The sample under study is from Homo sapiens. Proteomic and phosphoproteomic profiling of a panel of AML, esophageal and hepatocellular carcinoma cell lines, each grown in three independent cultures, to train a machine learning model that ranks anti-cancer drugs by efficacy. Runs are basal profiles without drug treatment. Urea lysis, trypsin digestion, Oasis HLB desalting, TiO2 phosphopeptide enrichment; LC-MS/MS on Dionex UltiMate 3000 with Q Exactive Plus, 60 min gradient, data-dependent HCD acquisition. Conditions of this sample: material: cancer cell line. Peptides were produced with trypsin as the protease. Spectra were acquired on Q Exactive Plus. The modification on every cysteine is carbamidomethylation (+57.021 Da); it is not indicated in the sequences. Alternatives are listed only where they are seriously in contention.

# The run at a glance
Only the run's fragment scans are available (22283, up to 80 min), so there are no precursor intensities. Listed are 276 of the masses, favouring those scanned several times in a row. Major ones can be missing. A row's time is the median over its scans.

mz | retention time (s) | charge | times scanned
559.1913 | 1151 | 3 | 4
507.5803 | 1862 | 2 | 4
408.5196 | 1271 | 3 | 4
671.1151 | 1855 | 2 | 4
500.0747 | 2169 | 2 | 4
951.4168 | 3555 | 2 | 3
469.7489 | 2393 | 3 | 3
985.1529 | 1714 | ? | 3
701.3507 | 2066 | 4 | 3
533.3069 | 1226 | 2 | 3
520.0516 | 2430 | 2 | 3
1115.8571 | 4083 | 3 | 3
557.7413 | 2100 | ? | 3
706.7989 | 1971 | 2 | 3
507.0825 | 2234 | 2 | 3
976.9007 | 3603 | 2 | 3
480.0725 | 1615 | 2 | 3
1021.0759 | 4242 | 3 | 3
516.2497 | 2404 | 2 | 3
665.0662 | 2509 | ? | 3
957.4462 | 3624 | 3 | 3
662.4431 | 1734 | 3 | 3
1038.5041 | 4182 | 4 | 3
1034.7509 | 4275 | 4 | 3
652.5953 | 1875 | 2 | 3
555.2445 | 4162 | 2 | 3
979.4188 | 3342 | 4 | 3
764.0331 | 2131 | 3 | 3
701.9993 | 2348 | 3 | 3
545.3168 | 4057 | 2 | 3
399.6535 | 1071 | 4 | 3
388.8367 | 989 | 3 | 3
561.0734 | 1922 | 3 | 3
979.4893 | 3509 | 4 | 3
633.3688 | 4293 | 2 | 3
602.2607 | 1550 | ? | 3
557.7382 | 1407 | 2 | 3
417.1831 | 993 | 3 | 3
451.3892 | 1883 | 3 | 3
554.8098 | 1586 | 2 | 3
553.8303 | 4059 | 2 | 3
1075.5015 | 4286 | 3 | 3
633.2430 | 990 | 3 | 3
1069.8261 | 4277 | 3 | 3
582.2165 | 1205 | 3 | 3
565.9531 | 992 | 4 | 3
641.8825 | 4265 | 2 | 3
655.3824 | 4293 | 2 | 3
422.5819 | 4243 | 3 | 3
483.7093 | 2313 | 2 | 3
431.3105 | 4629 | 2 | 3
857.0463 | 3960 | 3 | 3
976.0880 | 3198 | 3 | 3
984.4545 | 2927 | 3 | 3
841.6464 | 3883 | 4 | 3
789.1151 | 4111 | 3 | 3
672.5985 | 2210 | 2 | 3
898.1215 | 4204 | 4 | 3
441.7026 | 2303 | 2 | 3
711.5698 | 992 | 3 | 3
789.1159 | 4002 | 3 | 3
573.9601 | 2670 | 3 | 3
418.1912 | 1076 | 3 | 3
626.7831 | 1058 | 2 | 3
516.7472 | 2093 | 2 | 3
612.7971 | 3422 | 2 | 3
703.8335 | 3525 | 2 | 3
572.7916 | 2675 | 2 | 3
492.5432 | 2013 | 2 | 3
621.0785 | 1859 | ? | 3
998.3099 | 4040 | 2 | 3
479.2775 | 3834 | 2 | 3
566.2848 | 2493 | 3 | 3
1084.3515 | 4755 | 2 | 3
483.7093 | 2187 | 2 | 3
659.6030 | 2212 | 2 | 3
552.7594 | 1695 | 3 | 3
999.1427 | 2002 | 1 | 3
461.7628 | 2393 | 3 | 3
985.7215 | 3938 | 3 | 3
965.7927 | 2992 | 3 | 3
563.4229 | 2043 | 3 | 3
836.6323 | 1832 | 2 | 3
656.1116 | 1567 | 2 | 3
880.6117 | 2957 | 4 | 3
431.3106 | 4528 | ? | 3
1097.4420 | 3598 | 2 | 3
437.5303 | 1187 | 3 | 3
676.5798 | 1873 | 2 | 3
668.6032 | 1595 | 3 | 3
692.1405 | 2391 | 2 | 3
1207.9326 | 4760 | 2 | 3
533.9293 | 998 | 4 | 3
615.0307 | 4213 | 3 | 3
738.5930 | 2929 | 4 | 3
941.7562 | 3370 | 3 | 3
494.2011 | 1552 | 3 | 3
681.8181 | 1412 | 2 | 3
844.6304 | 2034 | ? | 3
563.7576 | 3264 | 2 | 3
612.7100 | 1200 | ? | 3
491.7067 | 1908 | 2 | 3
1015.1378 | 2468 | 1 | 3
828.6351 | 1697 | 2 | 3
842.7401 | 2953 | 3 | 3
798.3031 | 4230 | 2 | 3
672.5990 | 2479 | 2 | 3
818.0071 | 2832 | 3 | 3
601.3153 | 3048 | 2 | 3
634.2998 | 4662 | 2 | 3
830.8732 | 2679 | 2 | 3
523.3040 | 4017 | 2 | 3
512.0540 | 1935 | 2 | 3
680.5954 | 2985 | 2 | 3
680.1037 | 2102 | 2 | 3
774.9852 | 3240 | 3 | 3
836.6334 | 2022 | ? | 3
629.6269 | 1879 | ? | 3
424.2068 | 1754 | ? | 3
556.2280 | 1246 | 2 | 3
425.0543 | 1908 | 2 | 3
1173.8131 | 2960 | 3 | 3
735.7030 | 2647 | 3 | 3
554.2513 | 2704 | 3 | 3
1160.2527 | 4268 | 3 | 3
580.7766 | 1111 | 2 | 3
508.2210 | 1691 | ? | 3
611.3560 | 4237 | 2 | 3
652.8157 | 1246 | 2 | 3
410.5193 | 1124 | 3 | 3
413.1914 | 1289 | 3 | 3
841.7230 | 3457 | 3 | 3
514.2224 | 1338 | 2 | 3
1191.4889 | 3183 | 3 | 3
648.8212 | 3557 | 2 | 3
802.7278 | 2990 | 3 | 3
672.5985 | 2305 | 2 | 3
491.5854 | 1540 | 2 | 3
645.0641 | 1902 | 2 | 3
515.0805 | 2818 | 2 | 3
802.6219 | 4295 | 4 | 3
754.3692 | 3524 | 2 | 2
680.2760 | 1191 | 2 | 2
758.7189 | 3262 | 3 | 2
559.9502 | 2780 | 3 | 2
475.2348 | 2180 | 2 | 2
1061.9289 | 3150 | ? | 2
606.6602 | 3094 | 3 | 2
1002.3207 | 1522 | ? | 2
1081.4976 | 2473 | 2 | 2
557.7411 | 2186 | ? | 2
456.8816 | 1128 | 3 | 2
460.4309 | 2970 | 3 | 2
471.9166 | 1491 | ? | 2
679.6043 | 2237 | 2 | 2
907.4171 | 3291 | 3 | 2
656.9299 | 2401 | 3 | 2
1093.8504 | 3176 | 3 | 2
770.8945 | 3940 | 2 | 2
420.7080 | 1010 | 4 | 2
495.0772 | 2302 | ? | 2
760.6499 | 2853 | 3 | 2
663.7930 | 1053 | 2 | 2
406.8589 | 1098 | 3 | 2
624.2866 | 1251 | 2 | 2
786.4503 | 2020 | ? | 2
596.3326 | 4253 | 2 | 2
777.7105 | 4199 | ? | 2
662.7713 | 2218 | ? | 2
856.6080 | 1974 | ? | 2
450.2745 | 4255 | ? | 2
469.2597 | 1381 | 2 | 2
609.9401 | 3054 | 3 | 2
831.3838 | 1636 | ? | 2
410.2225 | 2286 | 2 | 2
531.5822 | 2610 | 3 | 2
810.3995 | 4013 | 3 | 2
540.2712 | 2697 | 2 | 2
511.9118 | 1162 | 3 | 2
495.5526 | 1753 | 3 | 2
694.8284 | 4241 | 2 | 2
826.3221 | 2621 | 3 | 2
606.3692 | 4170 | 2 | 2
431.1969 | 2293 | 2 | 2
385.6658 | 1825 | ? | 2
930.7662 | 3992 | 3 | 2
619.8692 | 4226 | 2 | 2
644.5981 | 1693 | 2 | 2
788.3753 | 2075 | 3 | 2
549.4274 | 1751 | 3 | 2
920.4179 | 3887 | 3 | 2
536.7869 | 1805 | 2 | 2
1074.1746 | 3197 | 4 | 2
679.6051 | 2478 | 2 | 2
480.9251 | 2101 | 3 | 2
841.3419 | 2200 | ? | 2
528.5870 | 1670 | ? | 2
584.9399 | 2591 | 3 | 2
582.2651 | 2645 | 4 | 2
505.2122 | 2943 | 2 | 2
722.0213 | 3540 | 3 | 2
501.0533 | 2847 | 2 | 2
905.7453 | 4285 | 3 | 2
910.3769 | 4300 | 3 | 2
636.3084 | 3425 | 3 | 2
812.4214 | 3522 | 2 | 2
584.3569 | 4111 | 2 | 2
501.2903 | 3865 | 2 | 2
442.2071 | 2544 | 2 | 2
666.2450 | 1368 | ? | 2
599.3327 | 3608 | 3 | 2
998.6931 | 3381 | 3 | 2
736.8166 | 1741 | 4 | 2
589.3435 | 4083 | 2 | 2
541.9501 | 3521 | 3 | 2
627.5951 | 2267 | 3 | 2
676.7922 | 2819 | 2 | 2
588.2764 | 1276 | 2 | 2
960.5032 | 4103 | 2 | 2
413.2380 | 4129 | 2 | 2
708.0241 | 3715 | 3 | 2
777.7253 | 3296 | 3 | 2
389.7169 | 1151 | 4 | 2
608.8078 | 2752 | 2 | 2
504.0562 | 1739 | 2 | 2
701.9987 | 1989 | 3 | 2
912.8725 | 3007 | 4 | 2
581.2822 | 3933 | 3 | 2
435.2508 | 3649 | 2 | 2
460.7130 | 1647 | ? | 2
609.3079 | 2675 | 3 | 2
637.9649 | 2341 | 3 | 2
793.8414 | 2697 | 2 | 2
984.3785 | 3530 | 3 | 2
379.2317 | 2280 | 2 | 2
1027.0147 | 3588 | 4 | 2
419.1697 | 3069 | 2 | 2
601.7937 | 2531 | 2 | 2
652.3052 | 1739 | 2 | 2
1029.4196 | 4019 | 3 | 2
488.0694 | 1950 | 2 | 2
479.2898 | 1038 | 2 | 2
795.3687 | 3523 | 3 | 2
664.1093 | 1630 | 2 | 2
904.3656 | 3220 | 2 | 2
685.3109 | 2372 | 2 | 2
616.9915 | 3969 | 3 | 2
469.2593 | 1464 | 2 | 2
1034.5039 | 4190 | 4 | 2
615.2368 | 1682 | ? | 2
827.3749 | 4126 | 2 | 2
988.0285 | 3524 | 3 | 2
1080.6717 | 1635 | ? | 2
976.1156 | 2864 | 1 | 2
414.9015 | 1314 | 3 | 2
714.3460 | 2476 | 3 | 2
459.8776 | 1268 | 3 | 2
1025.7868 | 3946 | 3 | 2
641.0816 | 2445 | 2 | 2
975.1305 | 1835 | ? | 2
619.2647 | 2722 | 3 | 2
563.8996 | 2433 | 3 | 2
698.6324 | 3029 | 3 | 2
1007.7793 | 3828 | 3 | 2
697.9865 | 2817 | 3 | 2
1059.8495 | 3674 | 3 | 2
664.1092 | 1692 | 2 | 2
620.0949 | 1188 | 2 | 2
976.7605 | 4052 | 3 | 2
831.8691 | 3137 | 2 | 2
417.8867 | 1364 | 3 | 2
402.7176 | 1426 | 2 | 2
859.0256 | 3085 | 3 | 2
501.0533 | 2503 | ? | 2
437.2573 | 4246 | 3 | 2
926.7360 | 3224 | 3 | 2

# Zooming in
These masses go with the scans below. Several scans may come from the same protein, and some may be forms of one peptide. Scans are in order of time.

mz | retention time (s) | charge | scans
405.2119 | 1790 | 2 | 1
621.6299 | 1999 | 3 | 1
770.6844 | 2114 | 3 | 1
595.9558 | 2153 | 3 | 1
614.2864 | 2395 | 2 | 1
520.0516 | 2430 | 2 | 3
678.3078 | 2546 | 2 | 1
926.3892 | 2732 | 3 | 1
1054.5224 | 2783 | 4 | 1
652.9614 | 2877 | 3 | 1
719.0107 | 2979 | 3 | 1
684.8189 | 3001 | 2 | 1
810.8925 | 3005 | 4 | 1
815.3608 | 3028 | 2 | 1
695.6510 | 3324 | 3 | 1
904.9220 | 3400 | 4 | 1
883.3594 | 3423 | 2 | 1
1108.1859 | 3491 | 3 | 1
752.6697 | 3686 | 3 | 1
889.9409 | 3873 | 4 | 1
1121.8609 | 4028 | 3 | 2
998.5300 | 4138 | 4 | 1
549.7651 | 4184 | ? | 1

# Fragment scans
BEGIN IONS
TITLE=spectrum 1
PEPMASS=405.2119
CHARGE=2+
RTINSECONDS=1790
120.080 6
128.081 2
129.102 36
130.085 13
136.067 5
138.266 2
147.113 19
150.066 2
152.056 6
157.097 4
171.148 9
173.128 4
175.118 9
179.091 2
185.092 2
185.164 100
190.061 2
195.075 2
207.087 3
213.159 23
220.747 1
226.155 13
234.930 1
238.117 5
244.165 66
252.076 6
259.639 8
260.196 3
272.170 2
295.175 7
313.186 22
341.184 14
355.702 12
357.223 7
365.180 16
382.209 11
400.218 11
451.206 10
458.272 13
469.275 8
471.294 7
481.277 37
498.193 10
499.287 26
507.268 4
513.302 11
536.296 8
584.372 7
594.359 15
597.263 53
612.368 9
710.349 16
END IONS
Leading candidate: VIVSS(+79.97)PK
P(correct): 0.95
Protein: Zinc finger protein 638 (ZNF638, Q14966)
Ion assignments:
  185.164 a2
  244.165 y2
  597.263 y5
  129.102 y1-H2O
  499.287 y5-H3PO4
  213.159 b2
  313.186 y3-H3PO4
  147.113 y1
  710.349 y6
  226.155 y2-H2O
  130.085 y1-NH3
  400.218 y4-H3PO4
  498.193 y4
  612.368 y6-H3PO4

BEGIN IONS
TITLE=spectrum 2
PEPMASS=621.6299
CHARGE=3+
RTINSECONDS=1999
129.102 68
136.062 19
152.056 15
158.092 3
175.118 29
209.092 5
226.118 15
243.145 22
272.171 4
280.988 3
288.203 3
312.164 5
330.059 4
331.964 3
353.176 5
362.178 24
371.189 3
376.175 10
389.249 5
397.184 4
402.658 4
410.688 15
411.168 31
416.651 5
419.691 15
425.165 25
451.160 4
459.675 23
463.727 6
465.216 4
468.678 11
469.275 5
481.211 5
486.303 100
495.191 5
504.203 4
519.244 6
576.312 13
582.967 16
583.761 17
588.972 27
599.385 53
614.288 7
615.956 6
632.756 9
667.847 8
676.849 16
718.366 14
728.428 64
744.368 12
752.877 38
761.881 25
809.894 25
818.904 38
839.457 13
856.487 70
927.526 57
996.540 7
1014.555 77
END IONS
Leading candidate: KNST(+79.97)GSGHSAQELPTIR
P(correct): 0.45
Lower-ranked matches: KNSTGS(+79.97)GHSAQELPTIR (prob. 0.30); KNS(+79.97)TGSGHSAQELPTIR (prob. 0.20)
Too few site-determining ions to place the modification firmly.
Protein: Unconventional prefoldin RPB5 interactor 1 (URI1, O94763)
Ion assignments for the leading candidate:
  486.303 y4
  1014.555 y9
  856.487 y7
  728.428 y6
  927.526 y8
  599.385 y5
  818.904 y16-H3PO4 2+
  175.118 y1
  588.972 parent-H3PO4 3+
  425.165 b8 2+
  761.881 y15-H3PO4 2+
  459.675 b9-H2O 2+
  243.145 b2
  583.761 b12-H3PO4 2+
  676.849 y13 2+
  226.118 b2-NH3
  419.691 b9-H3PO4 2+
  718.366 y14-H3PO4 2+
  576.312 y10 2+
  839.457 y7-NH3
  468.678 b9 2+
  376.175 b8-H3PO4 2+
  632.756 b12 2+
  667.847 y13-H2O 2+
  996.540 y9-H2O
  614.288 b7-H3PO4
  615.956 parent-NH3 3+
  519.244 b11-H3PO4 2+
  469.275 y4-NH3
  416.651 b8-NH3 2+
  312.164 b3-H2O
  389.249 y3
  495.191 b10-H2O 2+
  504.203 b10 2+
  288.203 y2
  158.092 y1-NH3

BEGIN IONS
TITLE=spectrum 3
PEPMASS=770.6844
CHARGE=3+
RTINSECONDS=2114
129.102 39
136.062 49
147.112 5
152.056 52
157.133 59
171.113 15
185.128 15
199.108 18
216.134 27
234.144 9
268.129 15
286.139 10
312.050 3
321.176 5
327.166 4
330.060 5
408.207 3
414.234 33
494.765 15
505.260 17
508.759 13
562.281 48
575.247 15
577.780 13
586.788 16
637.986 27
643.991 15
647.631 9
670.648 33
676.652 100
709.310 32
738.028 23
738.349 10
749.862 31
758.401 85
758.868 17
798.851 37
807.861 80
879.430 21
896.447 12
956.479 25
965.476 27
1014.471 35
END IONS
Leading candidate: ALPTSKPEGS(+79.97)LHSS(+79.97)PVGPSSSK
P(correct): 0.40
Lower-ranked matches: ALPTSKPEGSLHS(+79.97)S(+79.97)PVGPSSSK (prob. 0.35); ALPTSKPEGS(+79.97)LHS(+79.97)SPVGPSSSK (prob. 0.10)
Too few site-determining ions to place the modification firmly.
Protein: Zinc finger CCCH domain-containing protein 4 (ZC3H4, Q9UPT8)
Ion assignments for the leading candidate:
  758.401 y8
  807.861 y16-H3PO4 2+
  157.133 a2
  562.281 y6
  129.102 y1-H2O
  1014.471 y20-H3PO4 2+
  414.234 int PTSK
  709.310 y20 3+
  216.134 y2-H2O
  738.028 parent-H3PO4 3+
  505.260 y5
  268.129 int PTS-H2O
  185.128 b2
  575.247 y11 2+
  286.139 int PTS
  234.144 y2
  147.112 y1
  321.176 y3
  408.207 y4

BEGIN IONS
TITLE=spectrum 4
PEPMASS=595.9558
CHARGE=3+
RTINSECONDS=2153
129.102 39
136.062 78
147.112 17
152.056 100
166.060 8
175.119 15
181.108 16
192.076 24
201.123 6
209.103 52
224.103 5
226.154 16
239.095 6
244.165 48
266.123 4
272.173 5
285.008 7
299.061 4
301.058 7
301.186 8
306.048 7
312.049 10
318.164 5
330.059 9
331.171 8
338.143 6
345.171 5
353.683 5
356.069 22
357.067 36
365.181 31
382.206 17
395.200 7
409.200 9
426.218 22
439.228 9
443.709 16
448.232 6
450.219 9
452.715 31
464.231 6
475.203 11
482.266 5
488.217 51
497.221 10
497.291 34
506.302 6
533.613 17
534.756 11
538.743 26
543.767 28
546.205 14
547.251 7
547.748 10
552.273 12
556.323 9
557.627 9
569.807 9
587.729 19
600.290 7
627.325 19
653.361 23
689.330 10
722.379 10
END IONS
Leading candidate: AHETLHQSLS(+79.97)LASSPK
P(correct): 0.50
Lower-ranked matches: AHETLHQS(+79.97)LSLASSPK (prob. 0.20); AHETLHQSLSLASS(+79.97)PK (prob. 0.20); AHETLHQSLSLAS(+79.97)SPK (prob. 0.05)
Too few site-determining ions to place the modification firmly.
Protein: M-phase inducer phosphatase 1 (CDC25A, P30304)
Ion assignments for the leading candidate:
  209.103 b2
  244.165 y2
  129.102 y1-H2O
  452.715 b8 2+
  543.767 b10-H3PO4 2+
  147.112 y1
  181.108 a2
  226.154 y2-H2O
  443.709 b8-H2O 2+
  552.273 b5
  689.330 b6
  409.200 b7 2+
  338.143 b3
  345.171 b6 2+

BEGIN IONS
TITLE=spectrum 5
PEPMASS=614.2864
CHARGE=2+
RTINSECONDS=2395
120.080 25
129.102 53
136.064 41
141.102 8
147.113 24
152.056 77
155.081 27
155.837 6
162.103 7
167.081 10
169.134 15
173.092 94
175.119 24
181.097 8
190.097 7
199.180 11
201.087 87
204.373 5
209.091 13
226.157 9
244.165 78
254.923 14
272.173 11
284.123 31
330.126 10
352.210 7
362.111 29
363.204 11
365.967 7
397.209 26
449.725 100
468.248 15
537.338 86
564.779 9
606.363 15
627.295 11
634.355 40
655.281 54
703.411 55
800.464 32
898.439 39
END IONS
Leading candidate: AEEPPS(+79.97)PPVPK
P(correct): 0.99
Protein: DDB1- and CUL4-associated factor 5 (DCAF5, Q96JK2)
Ion assignments:
  449.725 y8 2+
  173.092 a2
  201.087 b2
  537.338 y5
  244.165 y2
  703.411 y7-H3PO4
  655.281 int PPS(+79.97)PPV
  129.102 y1-H2O
  898.439 y8
  800.464 y8-H3PO4
  362.111 int PPS(+79.97)
  147.113 y1
  606.363 y6-H3PO4
  330.126 b3
  226.157 y2-H2O
  352.210 y7-H3PO4 2+

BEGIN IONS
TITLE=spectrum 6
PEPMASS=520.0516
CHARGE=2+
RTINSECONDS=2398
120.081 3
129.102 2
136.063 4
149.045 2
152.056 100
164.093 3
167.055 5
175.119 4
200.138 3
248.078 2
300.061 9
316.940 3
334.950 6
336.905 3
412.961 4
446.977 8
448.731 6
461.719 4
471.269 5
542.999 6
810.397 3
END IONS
Leading candidate: unassigned

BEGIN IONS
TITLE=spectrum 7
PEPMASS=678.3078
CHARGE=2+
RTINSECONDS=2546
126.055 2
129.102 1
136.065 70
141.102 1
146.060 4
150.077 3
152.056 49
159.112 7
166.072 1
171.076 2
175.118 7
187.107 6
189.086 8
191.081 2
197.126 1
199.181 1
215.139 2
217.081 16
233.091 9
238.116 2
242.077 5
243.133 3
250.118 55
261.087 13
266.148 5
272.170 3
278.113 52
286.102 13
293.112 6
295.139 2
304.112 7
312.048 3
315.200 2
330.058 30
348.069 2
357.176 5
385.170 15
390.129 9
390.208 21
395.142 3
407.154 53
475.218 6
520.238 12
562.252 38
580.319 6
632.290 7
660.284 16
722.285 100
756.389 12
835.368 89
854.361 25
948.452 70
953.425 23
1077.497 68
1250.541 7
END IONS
Leading candidate: NYELLCGDNTR at M+1
P(correct): 0.90
Protein: Serotransferrin (TF, Q29443, Bos taurus), a common contaminant
Ion assignments:
  722.285 y6
  835.368 y7
  948.452 y8
  1077.497 y9
  250.118 a2
  407.154 b3
  278.113 b2
  562.252 y5
  390.208 y3
  261.087 b2-NH3
  520.238 b4
  390.129 b3-NH3
  175.118 y1
  293.112 int YE
  243.133 int EL
  215.139 int EL-CO

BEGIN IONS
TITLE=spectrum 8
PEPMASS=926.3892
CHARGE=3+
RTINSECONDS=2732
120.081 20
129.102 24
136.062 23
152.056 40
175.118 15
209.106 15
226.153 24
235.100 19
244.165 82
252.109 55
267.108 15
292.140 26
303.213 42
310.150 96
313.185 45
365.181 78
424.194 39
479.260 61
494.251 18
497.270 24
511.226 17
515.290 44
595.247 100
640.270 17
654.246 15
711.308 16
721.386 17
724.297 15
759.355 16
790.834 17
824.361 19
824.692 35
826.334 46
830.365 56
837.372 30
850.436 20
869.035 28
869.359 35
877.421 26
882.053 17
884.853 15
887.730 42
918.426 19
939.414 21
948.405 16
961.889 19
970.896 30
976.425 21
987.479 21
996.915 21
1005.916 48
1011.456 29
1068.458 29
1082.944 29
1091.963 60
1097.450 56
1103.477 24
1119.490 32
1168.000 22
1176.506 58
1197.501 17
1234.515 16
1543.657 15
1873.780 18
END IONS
Leading candidate: TAHNSEADLEESFNEHELEPSS(+79.97)PK
P(correct): 0.98
Protein: PHD finger protein 6 (PHF6, Q8IWS0)
Ion assignments:
  595.247 y5
  310.150 b3
  244.165 y2
  1091.963 b19 2+
  252.109 int HN
  826.334 b8
  313.185 y3-H3PO4
  424.194 b4
  837.372 y7
  970.896 b17 2+
  1082.944 b19-H2O 2+
  1068.458 b10
  292.140 b3-H2O
  1103.477 y9
  497.270 y5-H3PO4
  129.102 y1-H2O
  226.153 y2-H2O
  976.425 y16 2+
  939.414 b9
  120.081 imm(F)
  961.889 b17-H2O 2+
  790.834 y13 2+
  640.270 b6
  1197.501 b11
  511.226 b5
  948.405 y8-H2O
  1234.515 y21 2+
  711.308 b7
  724.297 y6
  267.108 int EH

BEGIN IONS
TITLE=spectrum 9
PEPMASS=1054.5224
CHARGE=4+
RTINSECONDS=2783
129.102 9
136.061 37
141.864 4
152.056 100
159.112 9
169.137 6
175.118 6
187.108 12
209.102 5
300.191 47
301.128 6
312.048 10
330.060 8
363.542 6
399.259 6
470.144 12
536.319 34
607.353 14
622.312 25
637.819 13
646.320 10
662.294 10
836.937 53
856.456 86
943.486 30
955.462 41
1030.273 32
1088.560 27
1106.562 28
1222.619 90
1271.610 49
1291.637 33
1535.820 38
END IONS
Leading candidate: SVLVHAGSQGQSSALLHPSPTNQQAS(+79.97)PVIHYSPTNQQLR
P(correct): 0.55
Lower-ranked matches: SVLVHAGSQGQSSALLHPS(+79.97)PTNQQASPVIHYSPTNQQLR (prob. 0.20); SVLVHAGSQGQSSALLHPSPT(+79.97)NQQASPVIHYSPTNQQLR (prob. 0.05)
Too few site-determining ions to place the modification firmly.
Protein: Nuclear factor of activated T-cells, cytoplasmic 2 (NFATC2, Q13469), if the peptide is right
Ion assignments for the leading candidate:
  856.456 y7
  836.937 b17 2+
  300.191 b3
  1535.820 b16
  536.319 b5
  1291.637 b14-H2O
  943.486 y8
  1106.562 y9
  1088.560 y9-H2O
  622.312 y10 2+
  607.353 b6
  187.108 b2
  646.320 b14-H2O 2+
  159.112 a2
  175.118 y1
  399.259 b4
  301.128 int HY
  209.102 int HA

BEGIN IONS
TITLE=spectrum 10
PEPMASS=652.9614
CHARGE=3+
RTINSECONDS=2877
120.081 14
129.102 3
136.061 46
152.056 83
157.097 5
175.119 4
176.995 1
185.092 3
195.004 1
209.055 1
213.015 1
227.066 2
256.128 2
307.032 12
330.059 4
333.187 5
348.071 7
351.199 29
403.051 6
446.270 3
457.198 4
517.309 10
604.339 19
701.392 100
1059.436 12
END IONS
Leading candidate: SDKGS(+79.97)PGEDGFVPSALGTR
P(correct): 0.75
Lower-ranked matches: S(+79.97)DKGSPGEDGFVPSALGTR (prob. 0.15)
Too few site-determining ions to place the modification firmly.
Protein: EEF1A lysine methyltransferase 2 (EEF1AKMT2, Q5JPI9)
Ion assignments for the leading candidate:
  701.392 y7
  351.199 y7 2+
  604.339 y6
  120.081 imm(F)
  1059.436 b11-H3PO4
  517.309 y5
  333.187 y3
  157.097 int PS-CO
  175.119 y1
  457.198 b5-H3PO4
  446.270 y4
  185.092 int PS
  256.128 int PSA

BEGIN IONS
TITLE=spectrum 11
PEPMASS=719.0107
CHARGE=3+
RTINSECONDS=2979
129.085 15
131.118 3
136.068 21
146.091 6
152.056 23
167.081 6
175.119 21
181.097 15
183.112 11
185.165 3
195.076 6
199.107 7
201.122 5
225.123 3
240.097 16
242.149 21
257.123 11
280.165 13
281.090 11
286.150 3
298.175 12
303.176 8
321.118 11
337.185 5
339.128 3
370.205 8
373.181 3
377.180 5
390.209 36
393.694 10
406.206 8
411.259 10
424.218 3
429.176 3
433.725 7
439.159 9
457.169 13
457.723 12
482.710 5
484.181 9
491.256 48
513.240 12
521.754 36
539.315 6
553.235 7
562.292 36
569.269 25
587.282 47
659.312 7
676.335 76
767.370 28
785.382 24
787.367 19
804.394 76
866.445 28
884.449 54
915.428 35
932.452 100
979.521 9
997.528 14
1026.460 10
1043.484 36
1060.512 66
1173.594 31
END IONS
Leading candidate: LSPGS(+79.97)YPTVIQQQNATSQR
P(correct): 0.50
Lower-ranked matches: LS(+79.97)PGSYPTVIQQQNATSQR (prob. 0.25); LSPGSYPT(+79.97)VIQQQNATSQR (prob. 0.20)
Too few site-determining ions to place the modification firmly.
Protein: Nuclear factor of activated T-cells, cytoplasmic 2 (NFATC2, Q13469)
Ion assignments for the leading candidate:
  932.452 y8
  676.335 y6
  804.394 y7
  1060.512 y9
  884.449 b9-H3PO4
  491.256 y4
  587.282 b6-H3PO4
  1043.484 y9-NH3
  390.209 y3
  521.754 y9-H2O 2+
  562.292 y5
  915.428 y8-NH3
  1173.594 y10
  785.382 b8-H3PO4
  242.149 int IQ
  175.119 y1
  787.367 y7-NH3
  181.097 int PT-H2O
  997.528 b10-H3PO4
  280.165 b3-H2O
  457.723 y8-H2O 2+
  298.175 b3
  257.123 int QQ
  183.112 b2-H2O
  393.694 y7-H2O 2+
  411.259 int PTVI
  303.176 y2
  370.205 int IQQ
  659.312 y6-NH3
  199.107 int PT
  539.315 int PTVIQ
  201.122 b2
  337.185 b4-H2O
  424.218 b5-H3PO4
  373.181 y3-NH3
  286.150 y2-NH3

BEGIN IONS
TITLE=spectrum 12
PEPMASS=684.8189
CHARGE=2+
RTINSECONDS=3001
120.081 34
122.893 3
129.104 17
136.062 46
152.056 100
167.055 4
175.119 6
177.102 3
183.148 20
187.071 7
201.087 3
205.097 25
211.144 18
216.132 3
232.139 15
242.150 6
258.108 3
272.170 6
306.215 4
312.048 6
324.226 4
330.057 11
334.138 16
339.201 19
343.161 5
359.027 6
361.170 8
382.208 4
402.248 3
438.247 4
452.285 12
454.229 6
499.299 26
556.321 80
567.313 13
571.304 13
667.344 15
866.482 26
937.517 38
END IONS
Leading candidate: FGEAS(+79.97)LQGPGLGR
P(correct): 0.99
Protein: Zinc finger and SCAN domain-containing protein 25 (ZSCAN25, Q6NSZ9)
Ion assignments:
  556.321 y6
  937.517 y10-H3PO4
  120.081 imm(F)
  866.482 y9-H3PO4
  499.299 y5
  205.097 b2
  334.138 b3
  232.139 y2
  187.071 int GE
  175.119 y1
  242.150 int LQ
  402.248 y4
  201.087 int EA
  177.102 a2
  258.108 int GEA

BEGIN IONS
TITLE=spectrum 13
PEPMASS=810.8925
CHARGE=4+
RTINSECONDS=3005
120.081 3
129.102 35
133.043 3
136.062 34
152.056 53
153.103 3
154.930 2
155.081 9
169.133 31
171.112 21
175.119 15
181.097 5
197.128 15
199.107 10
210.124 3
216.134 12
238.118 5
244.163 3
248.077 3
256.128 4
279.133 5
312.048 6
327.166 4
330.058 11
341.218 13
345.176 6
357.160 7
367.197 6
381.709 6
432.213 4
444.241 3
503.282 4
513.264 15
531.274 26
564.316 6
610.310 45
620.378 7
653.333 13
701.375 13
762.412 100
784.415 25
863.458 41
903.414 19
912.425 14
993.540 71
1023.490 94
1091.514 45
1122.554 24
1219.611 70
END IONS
Leading candidate: KVSGTLDT(+79.97)PEKTVDSQGPTPVCTPTFLER
P(correct): 0.65
Lower-ranked matches: KVSGTLDTPEKTVDS(+79.97)QGPTPVCTPTFLER (prob. 0.10); KVSGTLDTPEKT(+79.97)VDSQGPTPVCTPTFLER (prob. 0.05)
Too few site-determining ions to place the modification firmly.
Protein: MKI67 FHA domain-interacting nucleolar phosphoprotein (NIFK, Q9BYG3)
Ion assignments for the leading candidate:
  762.412 y6
  1023.490 y8
  1219.611 y10
  610.310 y10 2+
  863.458 y7
  169.133 int PV-CO
  784.415 b8-H3PO4
  1122.554 y9
  171.112 int PT-CO
  903.414 b17-H2O 2+
  175.119 y1
  197.128 int PV
  912.425 b17 2+
  701.375 b7
  199.107 int PT
  155.081 int GP
  357.160 int PVC
  381.709 y6 2+
  345.176 int VSGT
  564.316 y4
  181.097 int PT-H2O
  238.118 int GPT-H2O
  256.128 int GPT
  444.241 int KTVD
  133.043 imm(C(cam))
  120.081 imm(F)

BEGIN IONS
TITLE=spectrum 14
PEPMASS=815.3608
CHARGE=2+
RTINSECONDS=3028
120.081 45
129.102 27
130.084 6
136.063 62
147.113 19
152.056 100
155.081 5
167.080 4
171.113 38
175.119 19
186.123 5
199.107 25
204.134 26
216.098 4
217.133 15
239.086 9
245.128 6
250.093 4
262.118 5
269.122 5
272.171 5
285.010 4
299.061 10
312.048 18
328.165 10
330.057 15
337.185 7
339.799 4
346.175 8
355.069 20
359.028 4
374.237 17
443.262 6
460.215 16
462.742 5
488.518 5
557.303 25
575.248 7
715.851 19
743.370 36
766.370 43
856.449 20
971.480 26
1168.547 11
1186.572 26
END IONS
Leading candidate: TPFNTDLGENS(+79.97)GIGK
P(correct): 0.99
Protein: Mis18-binding protein 1 (MIS18BP1, Q6P0N0)
Ion assignments:
  120.081 imm(F)
  766.370 parent-H3PO4 2+
  171.113 a2
  743.370 y8-H3PO4
  129.102 y1-H2O
  1186.572 y12-H3PO4
  204.134 y2
  971.480 y10-H3PO4
  557.303 y6-H3PO4
  199.107 b2
  856.449 y9-H3PO4
  715.851 y14-H3PO4 2+
  147.113 y1
  374.237 y4
  460.215 b4
  217.133 int PF-CO
  328.165 b3-H2O
  346.175 b3
  575.248 int PFNTD
  245.128 int PF
  443.262 y5-H3PO4
  130.084 y1-NH3
  262.118 int FN
  186.123 y2-H2O
  216.098 int NT

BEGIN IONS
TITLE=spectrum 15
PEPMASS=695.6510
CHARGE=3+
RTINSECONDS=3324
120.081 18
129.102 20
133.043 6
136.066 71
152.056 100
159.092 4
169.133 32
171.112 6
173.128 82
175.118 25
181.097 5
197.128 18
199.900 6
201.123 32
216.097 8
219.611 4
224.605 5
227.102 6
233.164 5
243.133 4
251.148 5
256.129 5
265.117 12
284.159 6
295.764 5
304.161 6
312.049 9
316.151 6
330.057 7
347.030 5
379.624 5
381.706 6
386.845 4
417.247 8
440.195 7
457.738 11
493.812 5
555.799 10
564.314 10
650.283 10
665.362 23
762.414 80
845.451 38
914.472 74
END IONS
Leading candidate: TVDSQGPTPVCT(+79.97)PTFLER
P(correct): 0.95
Protein: MKI67 FHA domain-interacting nucleolar phosphoprotein (NIFK, Q9BYG3)
Ion assignments:
  173.128 a2
  762.414 y6
  845.451 y7-H3PO4
  201.123 b2
  169.133 int PV-CO
  175.118 y1
  665.362 y5
  120.081 imm(F)
  197.128 int PV
  650.283 y10 2+
  564.314 y4
  417.247 y3
  216.097 int SQ
  304.161 y2
  381.706 y6 2+
  133.043 imm(C(cam))
  316.151 b3
  256.129 int GPT
  243.133 int LE

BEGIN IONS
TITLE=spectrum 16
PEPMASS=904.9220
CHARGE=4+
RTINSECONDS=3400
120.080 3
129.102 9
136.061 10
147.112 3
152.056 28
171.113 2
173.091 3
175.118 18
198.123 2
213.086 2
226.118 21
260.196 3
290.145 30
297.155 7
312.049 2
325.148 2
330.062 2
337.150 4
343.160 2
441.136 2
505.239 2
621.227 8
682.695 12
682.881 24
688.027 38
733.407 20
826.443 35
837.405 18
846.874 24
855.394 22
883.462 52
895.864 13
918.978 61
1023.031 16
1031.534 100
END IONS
Leading candidate: TAST(+79.97)PT(+79.97)PPQTGGGLEPQANGETPQVAVIVRPDDR
P(correct): 0.40
Lower-ranked matches: TAS(+79.97)TPT(+79.97)PPQTGGGLEPQANGETPQVAVIVRPDDR (prob. 0.35); TAST(+79.97)PTPPQT(+79.97)GGGLEPQANGETPQVAVIVRPDDR (prob. 0.05)
Too few site-determining ions to place the modification firmly.
Protein: Eukaryotic translation initiation factor 4 gamma 1 (EIF4G1, Q04637)
Ion assignments for the leading candidate:
  1031.534 y19 2+
  918.978 y17 2+
  883.462 y16 2+
  688.027 y19 3+
  826.443 y15 2+
  290.145 y2
  682.881 y12 2+
  226.118 int PQ
  733.407 y13 2+
  175.118 y1
  621.227 b6-H3PO4
  297.155 int PQA
  173.091 b2
  213.086 int PD
  198.123 int PQ-CO
  171.113 int GL
  441.136 b4
  343.160 b4-H3PO4

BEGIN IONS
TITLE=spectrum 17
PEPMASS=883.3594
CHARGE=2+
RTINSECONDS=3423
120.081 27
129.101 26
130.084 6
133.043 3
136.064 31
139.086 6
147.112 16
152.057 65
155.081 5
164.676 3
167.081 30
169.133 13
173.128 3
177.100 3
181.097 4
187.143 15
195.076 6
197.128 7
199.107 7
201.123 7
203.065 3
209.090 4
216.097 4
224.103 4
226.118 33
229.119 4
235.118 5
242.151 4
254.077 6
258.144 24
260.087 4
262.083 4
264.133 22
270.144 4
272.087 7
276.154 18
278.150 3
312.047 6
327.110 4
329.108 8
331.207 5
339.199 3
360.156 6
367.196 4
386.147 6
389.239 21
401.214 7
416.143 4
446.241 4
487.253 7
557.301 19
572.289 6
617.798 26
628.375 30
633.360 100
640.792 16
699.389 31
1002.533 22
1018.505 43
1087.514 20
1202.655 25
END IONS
Leading candidate: DSSGSFS(+79.97)PCQPFLEK
P(correct): 0.98
Protein: Uncharacterized protein C15orf39 (C15orf39, Q6ZRI6)
Ion assignments:
  633.360 y5
  1018.505 y8
  120.081 imm(F)
  617.798 y10-H3PO4 2+
  129.101 y1-H2O
  258.144 y2-H2O
  389.239 y3
  1087.514 y9-H3PO4
  276.154 y2
  147.112 y1
  329.108 b4-H2O
  487.253 int PFLE
  272.087 b3-H2O
  130.084 y1-NH3
  386.147 int PCQ
  416.143 b5-H2O
  203.065 b2
  133.043 imm(C(cam))

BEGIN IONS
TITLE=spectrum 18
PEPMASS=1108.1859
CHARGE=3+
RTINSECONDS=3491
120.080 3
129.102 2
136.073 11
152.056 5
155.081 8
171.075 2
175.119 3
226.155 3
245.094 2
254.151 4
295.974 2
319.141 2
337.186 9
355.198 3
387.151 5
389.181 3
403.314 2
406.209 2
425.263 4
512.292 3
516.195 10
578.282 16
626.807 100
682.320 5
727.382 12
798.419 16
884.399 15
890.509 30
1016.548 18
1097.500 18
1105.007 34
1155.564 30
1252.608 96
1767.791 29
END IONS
Leading candidate: unidentified

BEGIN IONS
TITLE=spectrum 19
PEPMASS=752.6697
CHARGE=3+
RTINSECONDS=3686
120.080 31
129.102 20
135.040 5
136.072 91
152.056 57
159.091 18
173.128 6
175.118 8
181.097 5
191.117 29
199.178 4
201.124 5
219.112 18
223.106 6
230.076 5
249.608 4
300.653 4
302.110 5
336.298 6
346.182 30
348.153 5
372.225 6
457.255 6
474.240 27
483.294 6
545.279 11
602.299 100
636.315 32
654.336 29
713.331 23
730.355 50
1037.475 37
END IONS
Leading candidate: AFEDWLNDDLGSYQGAQGNR
P(correct): 0.90
Protein: ADP-ribosylation factor GTPase-activating protein 1 (ARFGAP1, Q8N6T3)
Ion assignments:
  602.299 y6
  730.355 y7
  1037.475 y10
  120.080 imm(F)
  346.182 y3
  191.117 a2
  474.240 y4
  713.331 y7-NH3
  219.112 b2
  159.091 imm(W)
  545.279 y5
  175.118 y1
  348.153 b3
  302.110 int DW
  230.076 int ND

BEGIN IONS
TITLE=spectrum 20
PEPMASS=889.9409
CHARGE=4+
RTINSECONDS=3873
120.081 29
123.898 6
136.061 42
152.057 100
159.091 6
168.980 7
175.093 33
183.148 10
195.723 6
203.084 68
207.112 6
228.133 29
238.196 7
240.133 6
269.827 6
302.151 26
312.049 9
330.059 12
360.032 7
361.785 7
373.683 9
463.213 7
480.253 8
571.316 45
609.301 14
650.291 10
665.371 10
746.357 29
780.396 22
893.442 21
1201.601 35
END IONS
Leading candidate: MAVQFELEDLNLRPDPEPLLTEM(+15.99)IHEAAYR
P(correct): 0.60
Protein: Mitochondrial-processing peptidase subunit alpha (PMPCA, Q10713), if the peptide is right
Ion assignments:
  203.084 b2
  175.093 a2
  746.357 y6
  228.133 int VQ
  120.081 imm(F)
  302.151 b3
  780.396 b13 2+
  893.442 y15 2+
  609.301 y5
  373.683 y6 2+
  480.253 y4

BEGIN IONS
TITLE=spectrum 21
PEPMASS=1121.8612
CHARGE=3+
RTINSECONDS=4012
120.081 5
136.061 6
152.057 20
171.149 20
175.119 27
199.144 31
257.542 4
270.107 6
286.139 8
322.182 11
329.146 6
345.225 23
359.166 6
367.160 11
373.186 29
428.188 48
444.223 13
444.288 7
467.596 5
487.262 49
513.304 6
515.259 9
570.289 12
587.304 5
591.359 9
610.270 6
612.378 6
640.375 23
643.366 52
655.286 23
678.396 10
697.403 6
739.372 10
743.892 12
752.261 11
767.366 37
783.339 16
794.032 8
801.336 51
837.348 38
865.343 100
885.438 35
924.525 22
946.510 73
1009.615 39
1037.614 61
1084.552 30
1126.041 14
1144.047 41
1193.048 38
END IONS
Leading candidate: RVVLGDGVQLPPGDYSTTPGGTLFS(+79.97)TT(+79.97)PGGTR
P(correct): 0.50
Lower-ranked matches: RVVLGDGVQLPPGDYSTTPGGTLFST(+79.97)T(+79.97)PGGTR (prob. 0.15); RVVLGDGVQLPPGDYSTTPGGTLFS(+79.97)T(+79.97)TPGGTR (prob. 0.10)
Too few site-determining ions to place the modification firmly.
Protein: Eukaryotic translation initiation factor 4E-binding protein 1 (EIF4EBP1, Q13541), if the peptide is right
Ion assignments for the leading candidate:
  1037.614 b10
  487.262 y5
  1009.615 a10
  1084.552 b22 2+
  373.186 y4-NH3
  175.119 y1
  640.375 b6
  924.525 b9
  367.160 int PPGD
  286.139 int LGD
  612.378 a6
  270.107 int PGD
  697.403 b7
  329.146 int GDGV
  120.081 b2-NH3 2+

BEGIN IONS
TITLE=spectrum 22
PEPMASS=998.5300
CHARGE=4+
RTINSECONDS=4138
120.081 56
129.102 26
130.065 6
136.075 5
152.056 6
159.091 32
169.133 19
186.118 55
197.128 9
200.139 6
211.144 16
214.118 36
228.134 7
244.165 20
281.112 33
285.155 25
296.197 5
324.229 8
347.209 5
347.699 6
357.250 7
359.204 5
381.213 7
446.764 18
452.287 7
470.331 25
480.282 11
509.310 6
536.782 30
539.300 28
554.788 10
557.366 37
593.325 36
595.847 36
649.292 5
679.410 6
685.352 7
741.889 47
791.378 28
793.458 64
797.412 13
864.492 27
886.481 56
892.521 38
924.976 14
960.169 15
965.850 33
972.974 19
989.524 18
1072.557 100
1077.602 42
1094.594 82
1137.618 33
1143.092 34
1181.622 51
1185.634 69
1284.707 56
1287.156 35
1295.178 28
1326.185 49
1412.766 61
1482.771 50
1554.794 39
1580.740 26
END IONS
Leading candidate: NVAKPSPVVGQLIDLSSPLIQLS(+79.97)PEADKENVDSPLLK
P(correct): 0.90
Protein: G2 and S phase-expressed protein 1 (GTSE1, Q9NYZ3)
Ion assignments:
  1094.594 y20-H3PO4 2+
  793.458 b8
  1181.622 y22-H3PO4 2+
  1077.602 b11
  1554.794 y14
  892.521 b9
  557.366 y5
  595.847 b12 2+
  214.118 b2
  1287.156 y23 2+
  539.300 b11 2+
  129.102 y1-H2O
  285.155 b3
  470.331 y4
  972.974 y17-H2O 2+
  446.764 b9 2+
  989.524 y18-H3PO4 2+
  480.282 int PSPVV
  324.229 int PLI
  381.213 int PSPV
  452.287 int PLIQ
  347.699 b7 2+
  296.197 int PVV

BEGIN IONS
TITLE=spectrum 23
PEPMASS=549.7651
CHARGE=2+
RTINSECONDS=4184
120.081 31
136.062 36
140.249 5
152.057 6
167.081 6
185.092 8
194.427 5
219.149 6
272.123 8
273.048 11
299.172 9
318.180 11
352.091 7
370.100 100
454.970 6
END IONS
Leading candidate: GLFVQALPSS(+79.97)
P(correct): 0.60
Lower-ranked matches: GLFVQALPS(+79.97)S (prob. 0.30)
Too few site-determining ions to place the modification firmly.
Protein: MHC class II regulatory factor RFX1 (RFX1, P22670)
Ion assignments for the leading candidate:
  370.100 y3
  120.081 imm(F)
  318.180 b3
  273.048 y2
  299.172 int VQA
  185.092 int PS
  272.123 y3-H3PO4
  352.091 y3-H2O
  167.081 int PS-H2O

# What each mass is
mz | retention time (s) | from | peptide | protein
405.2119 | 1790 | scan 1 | VIVSS(+79.97)PK | ZNF638
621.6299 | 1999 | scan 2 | KNST(+79.97)GSGHSAQELPTIR (site uncertain) | URI1
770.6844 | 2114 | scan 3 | ALPTSKPEGS(+79.97)LHSS(+79.97)PVGPSSSK (site uncertain) | ZC3H4
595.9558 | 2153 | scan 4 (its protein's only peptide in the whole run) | AHETLHQSLS(+79.97)LASSPK (site uncertain) | CDC25A (rests on one peptide)
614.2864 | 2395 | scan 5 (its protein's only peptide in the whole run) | AEEPPS(+79.97)PPVPK | DCAF5 (rests on one peptide)
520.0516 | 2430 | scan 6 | not assigned | -
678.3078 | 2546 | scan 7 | NYELLCGDNTR at M+1 | TF of Bos taurus, a contaminant
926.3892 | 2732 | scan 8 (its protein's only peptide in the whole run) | TAHNSEADLEESFNEHELEPSS(+79.97)PK | PHF6 (rests on one peptide)
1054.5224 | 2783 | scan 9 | SVLVHAGSQGQSSALLHPSPTNQQAS(+79.97)PVIHYSPTNQQLR (uncertain) | NFATC2, if the peptide is right
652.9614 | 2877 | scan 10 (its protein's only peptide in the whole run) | SDKGS(+79.97)PGEDGFVPSALGTR (site uncertain) | EEF1AKMT2 (rests on one peptide)
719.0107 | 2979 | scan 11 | LSPGS(+79.97)YPTVIQQQNATSQR (site uncertain) | NFATC2
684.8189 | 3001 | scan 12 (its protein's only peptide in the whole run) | FGEAS(+79.97)LQGPGLGR | ZSCAN25 (rests on one peptide)
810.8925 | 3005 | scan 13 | KVSGTLDT(+79.97)PEKTVDSQGPTPVCTPTFLER (site uncertain) | NIFK
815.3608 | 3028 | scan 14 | TPFNTDLGENS(+79.97)GIGK | MIS18BP1
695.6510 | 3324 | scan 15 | TVDSQGPTPVCT(+79.97)PTFLER | NIFK
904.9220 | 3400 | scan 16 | TAST(+79.97)PT(+79.97)PPQTGGGLEPQANGETPQVAVIVRPDDR (site uncertain) | EIF4G1
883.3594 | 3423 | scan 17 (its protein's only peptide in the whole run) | DSSGSFS(+79.97)PCQPFLEK | C15orf39 (rests on one peptide)
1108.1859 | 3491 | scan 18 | not assigned | -
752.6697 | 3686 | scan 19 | AFEDWLNDDLGSYQGAQGNR | ARFGAP1
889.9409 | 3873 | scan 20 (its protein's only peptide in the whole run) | MAVQFELEDLNLRPDPEPLLTEM(+15.99)IHEAAYR (uncertain) | PMPCA, if the peptide is right (rests on one peptide)
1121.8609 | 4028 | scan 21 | RVVLGDGVQLPPGDYSTTPGGTLFS(+79.97)TT(+79.97)PGGTR (uncertain) | EIF4EBP1, if the peptide is right
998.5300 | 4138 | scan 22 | NVAKPSPVVGQLIDLSSPLIQLS(+79.97)PEADKENVDSPLLK | GTSE1
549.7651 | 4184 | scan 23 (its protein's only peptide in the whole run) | GLFVQALPSS(+79.97) (site uncertain) | RFX1 (rests on one peptide)

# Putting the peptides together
- Scans 13 and 15: 2 peptides of MKI67 FHA domain-interacting nucleolar phosphoprotein (NIFK, Q9BYG3). These scans cover residues 216-244 of its 293 residues.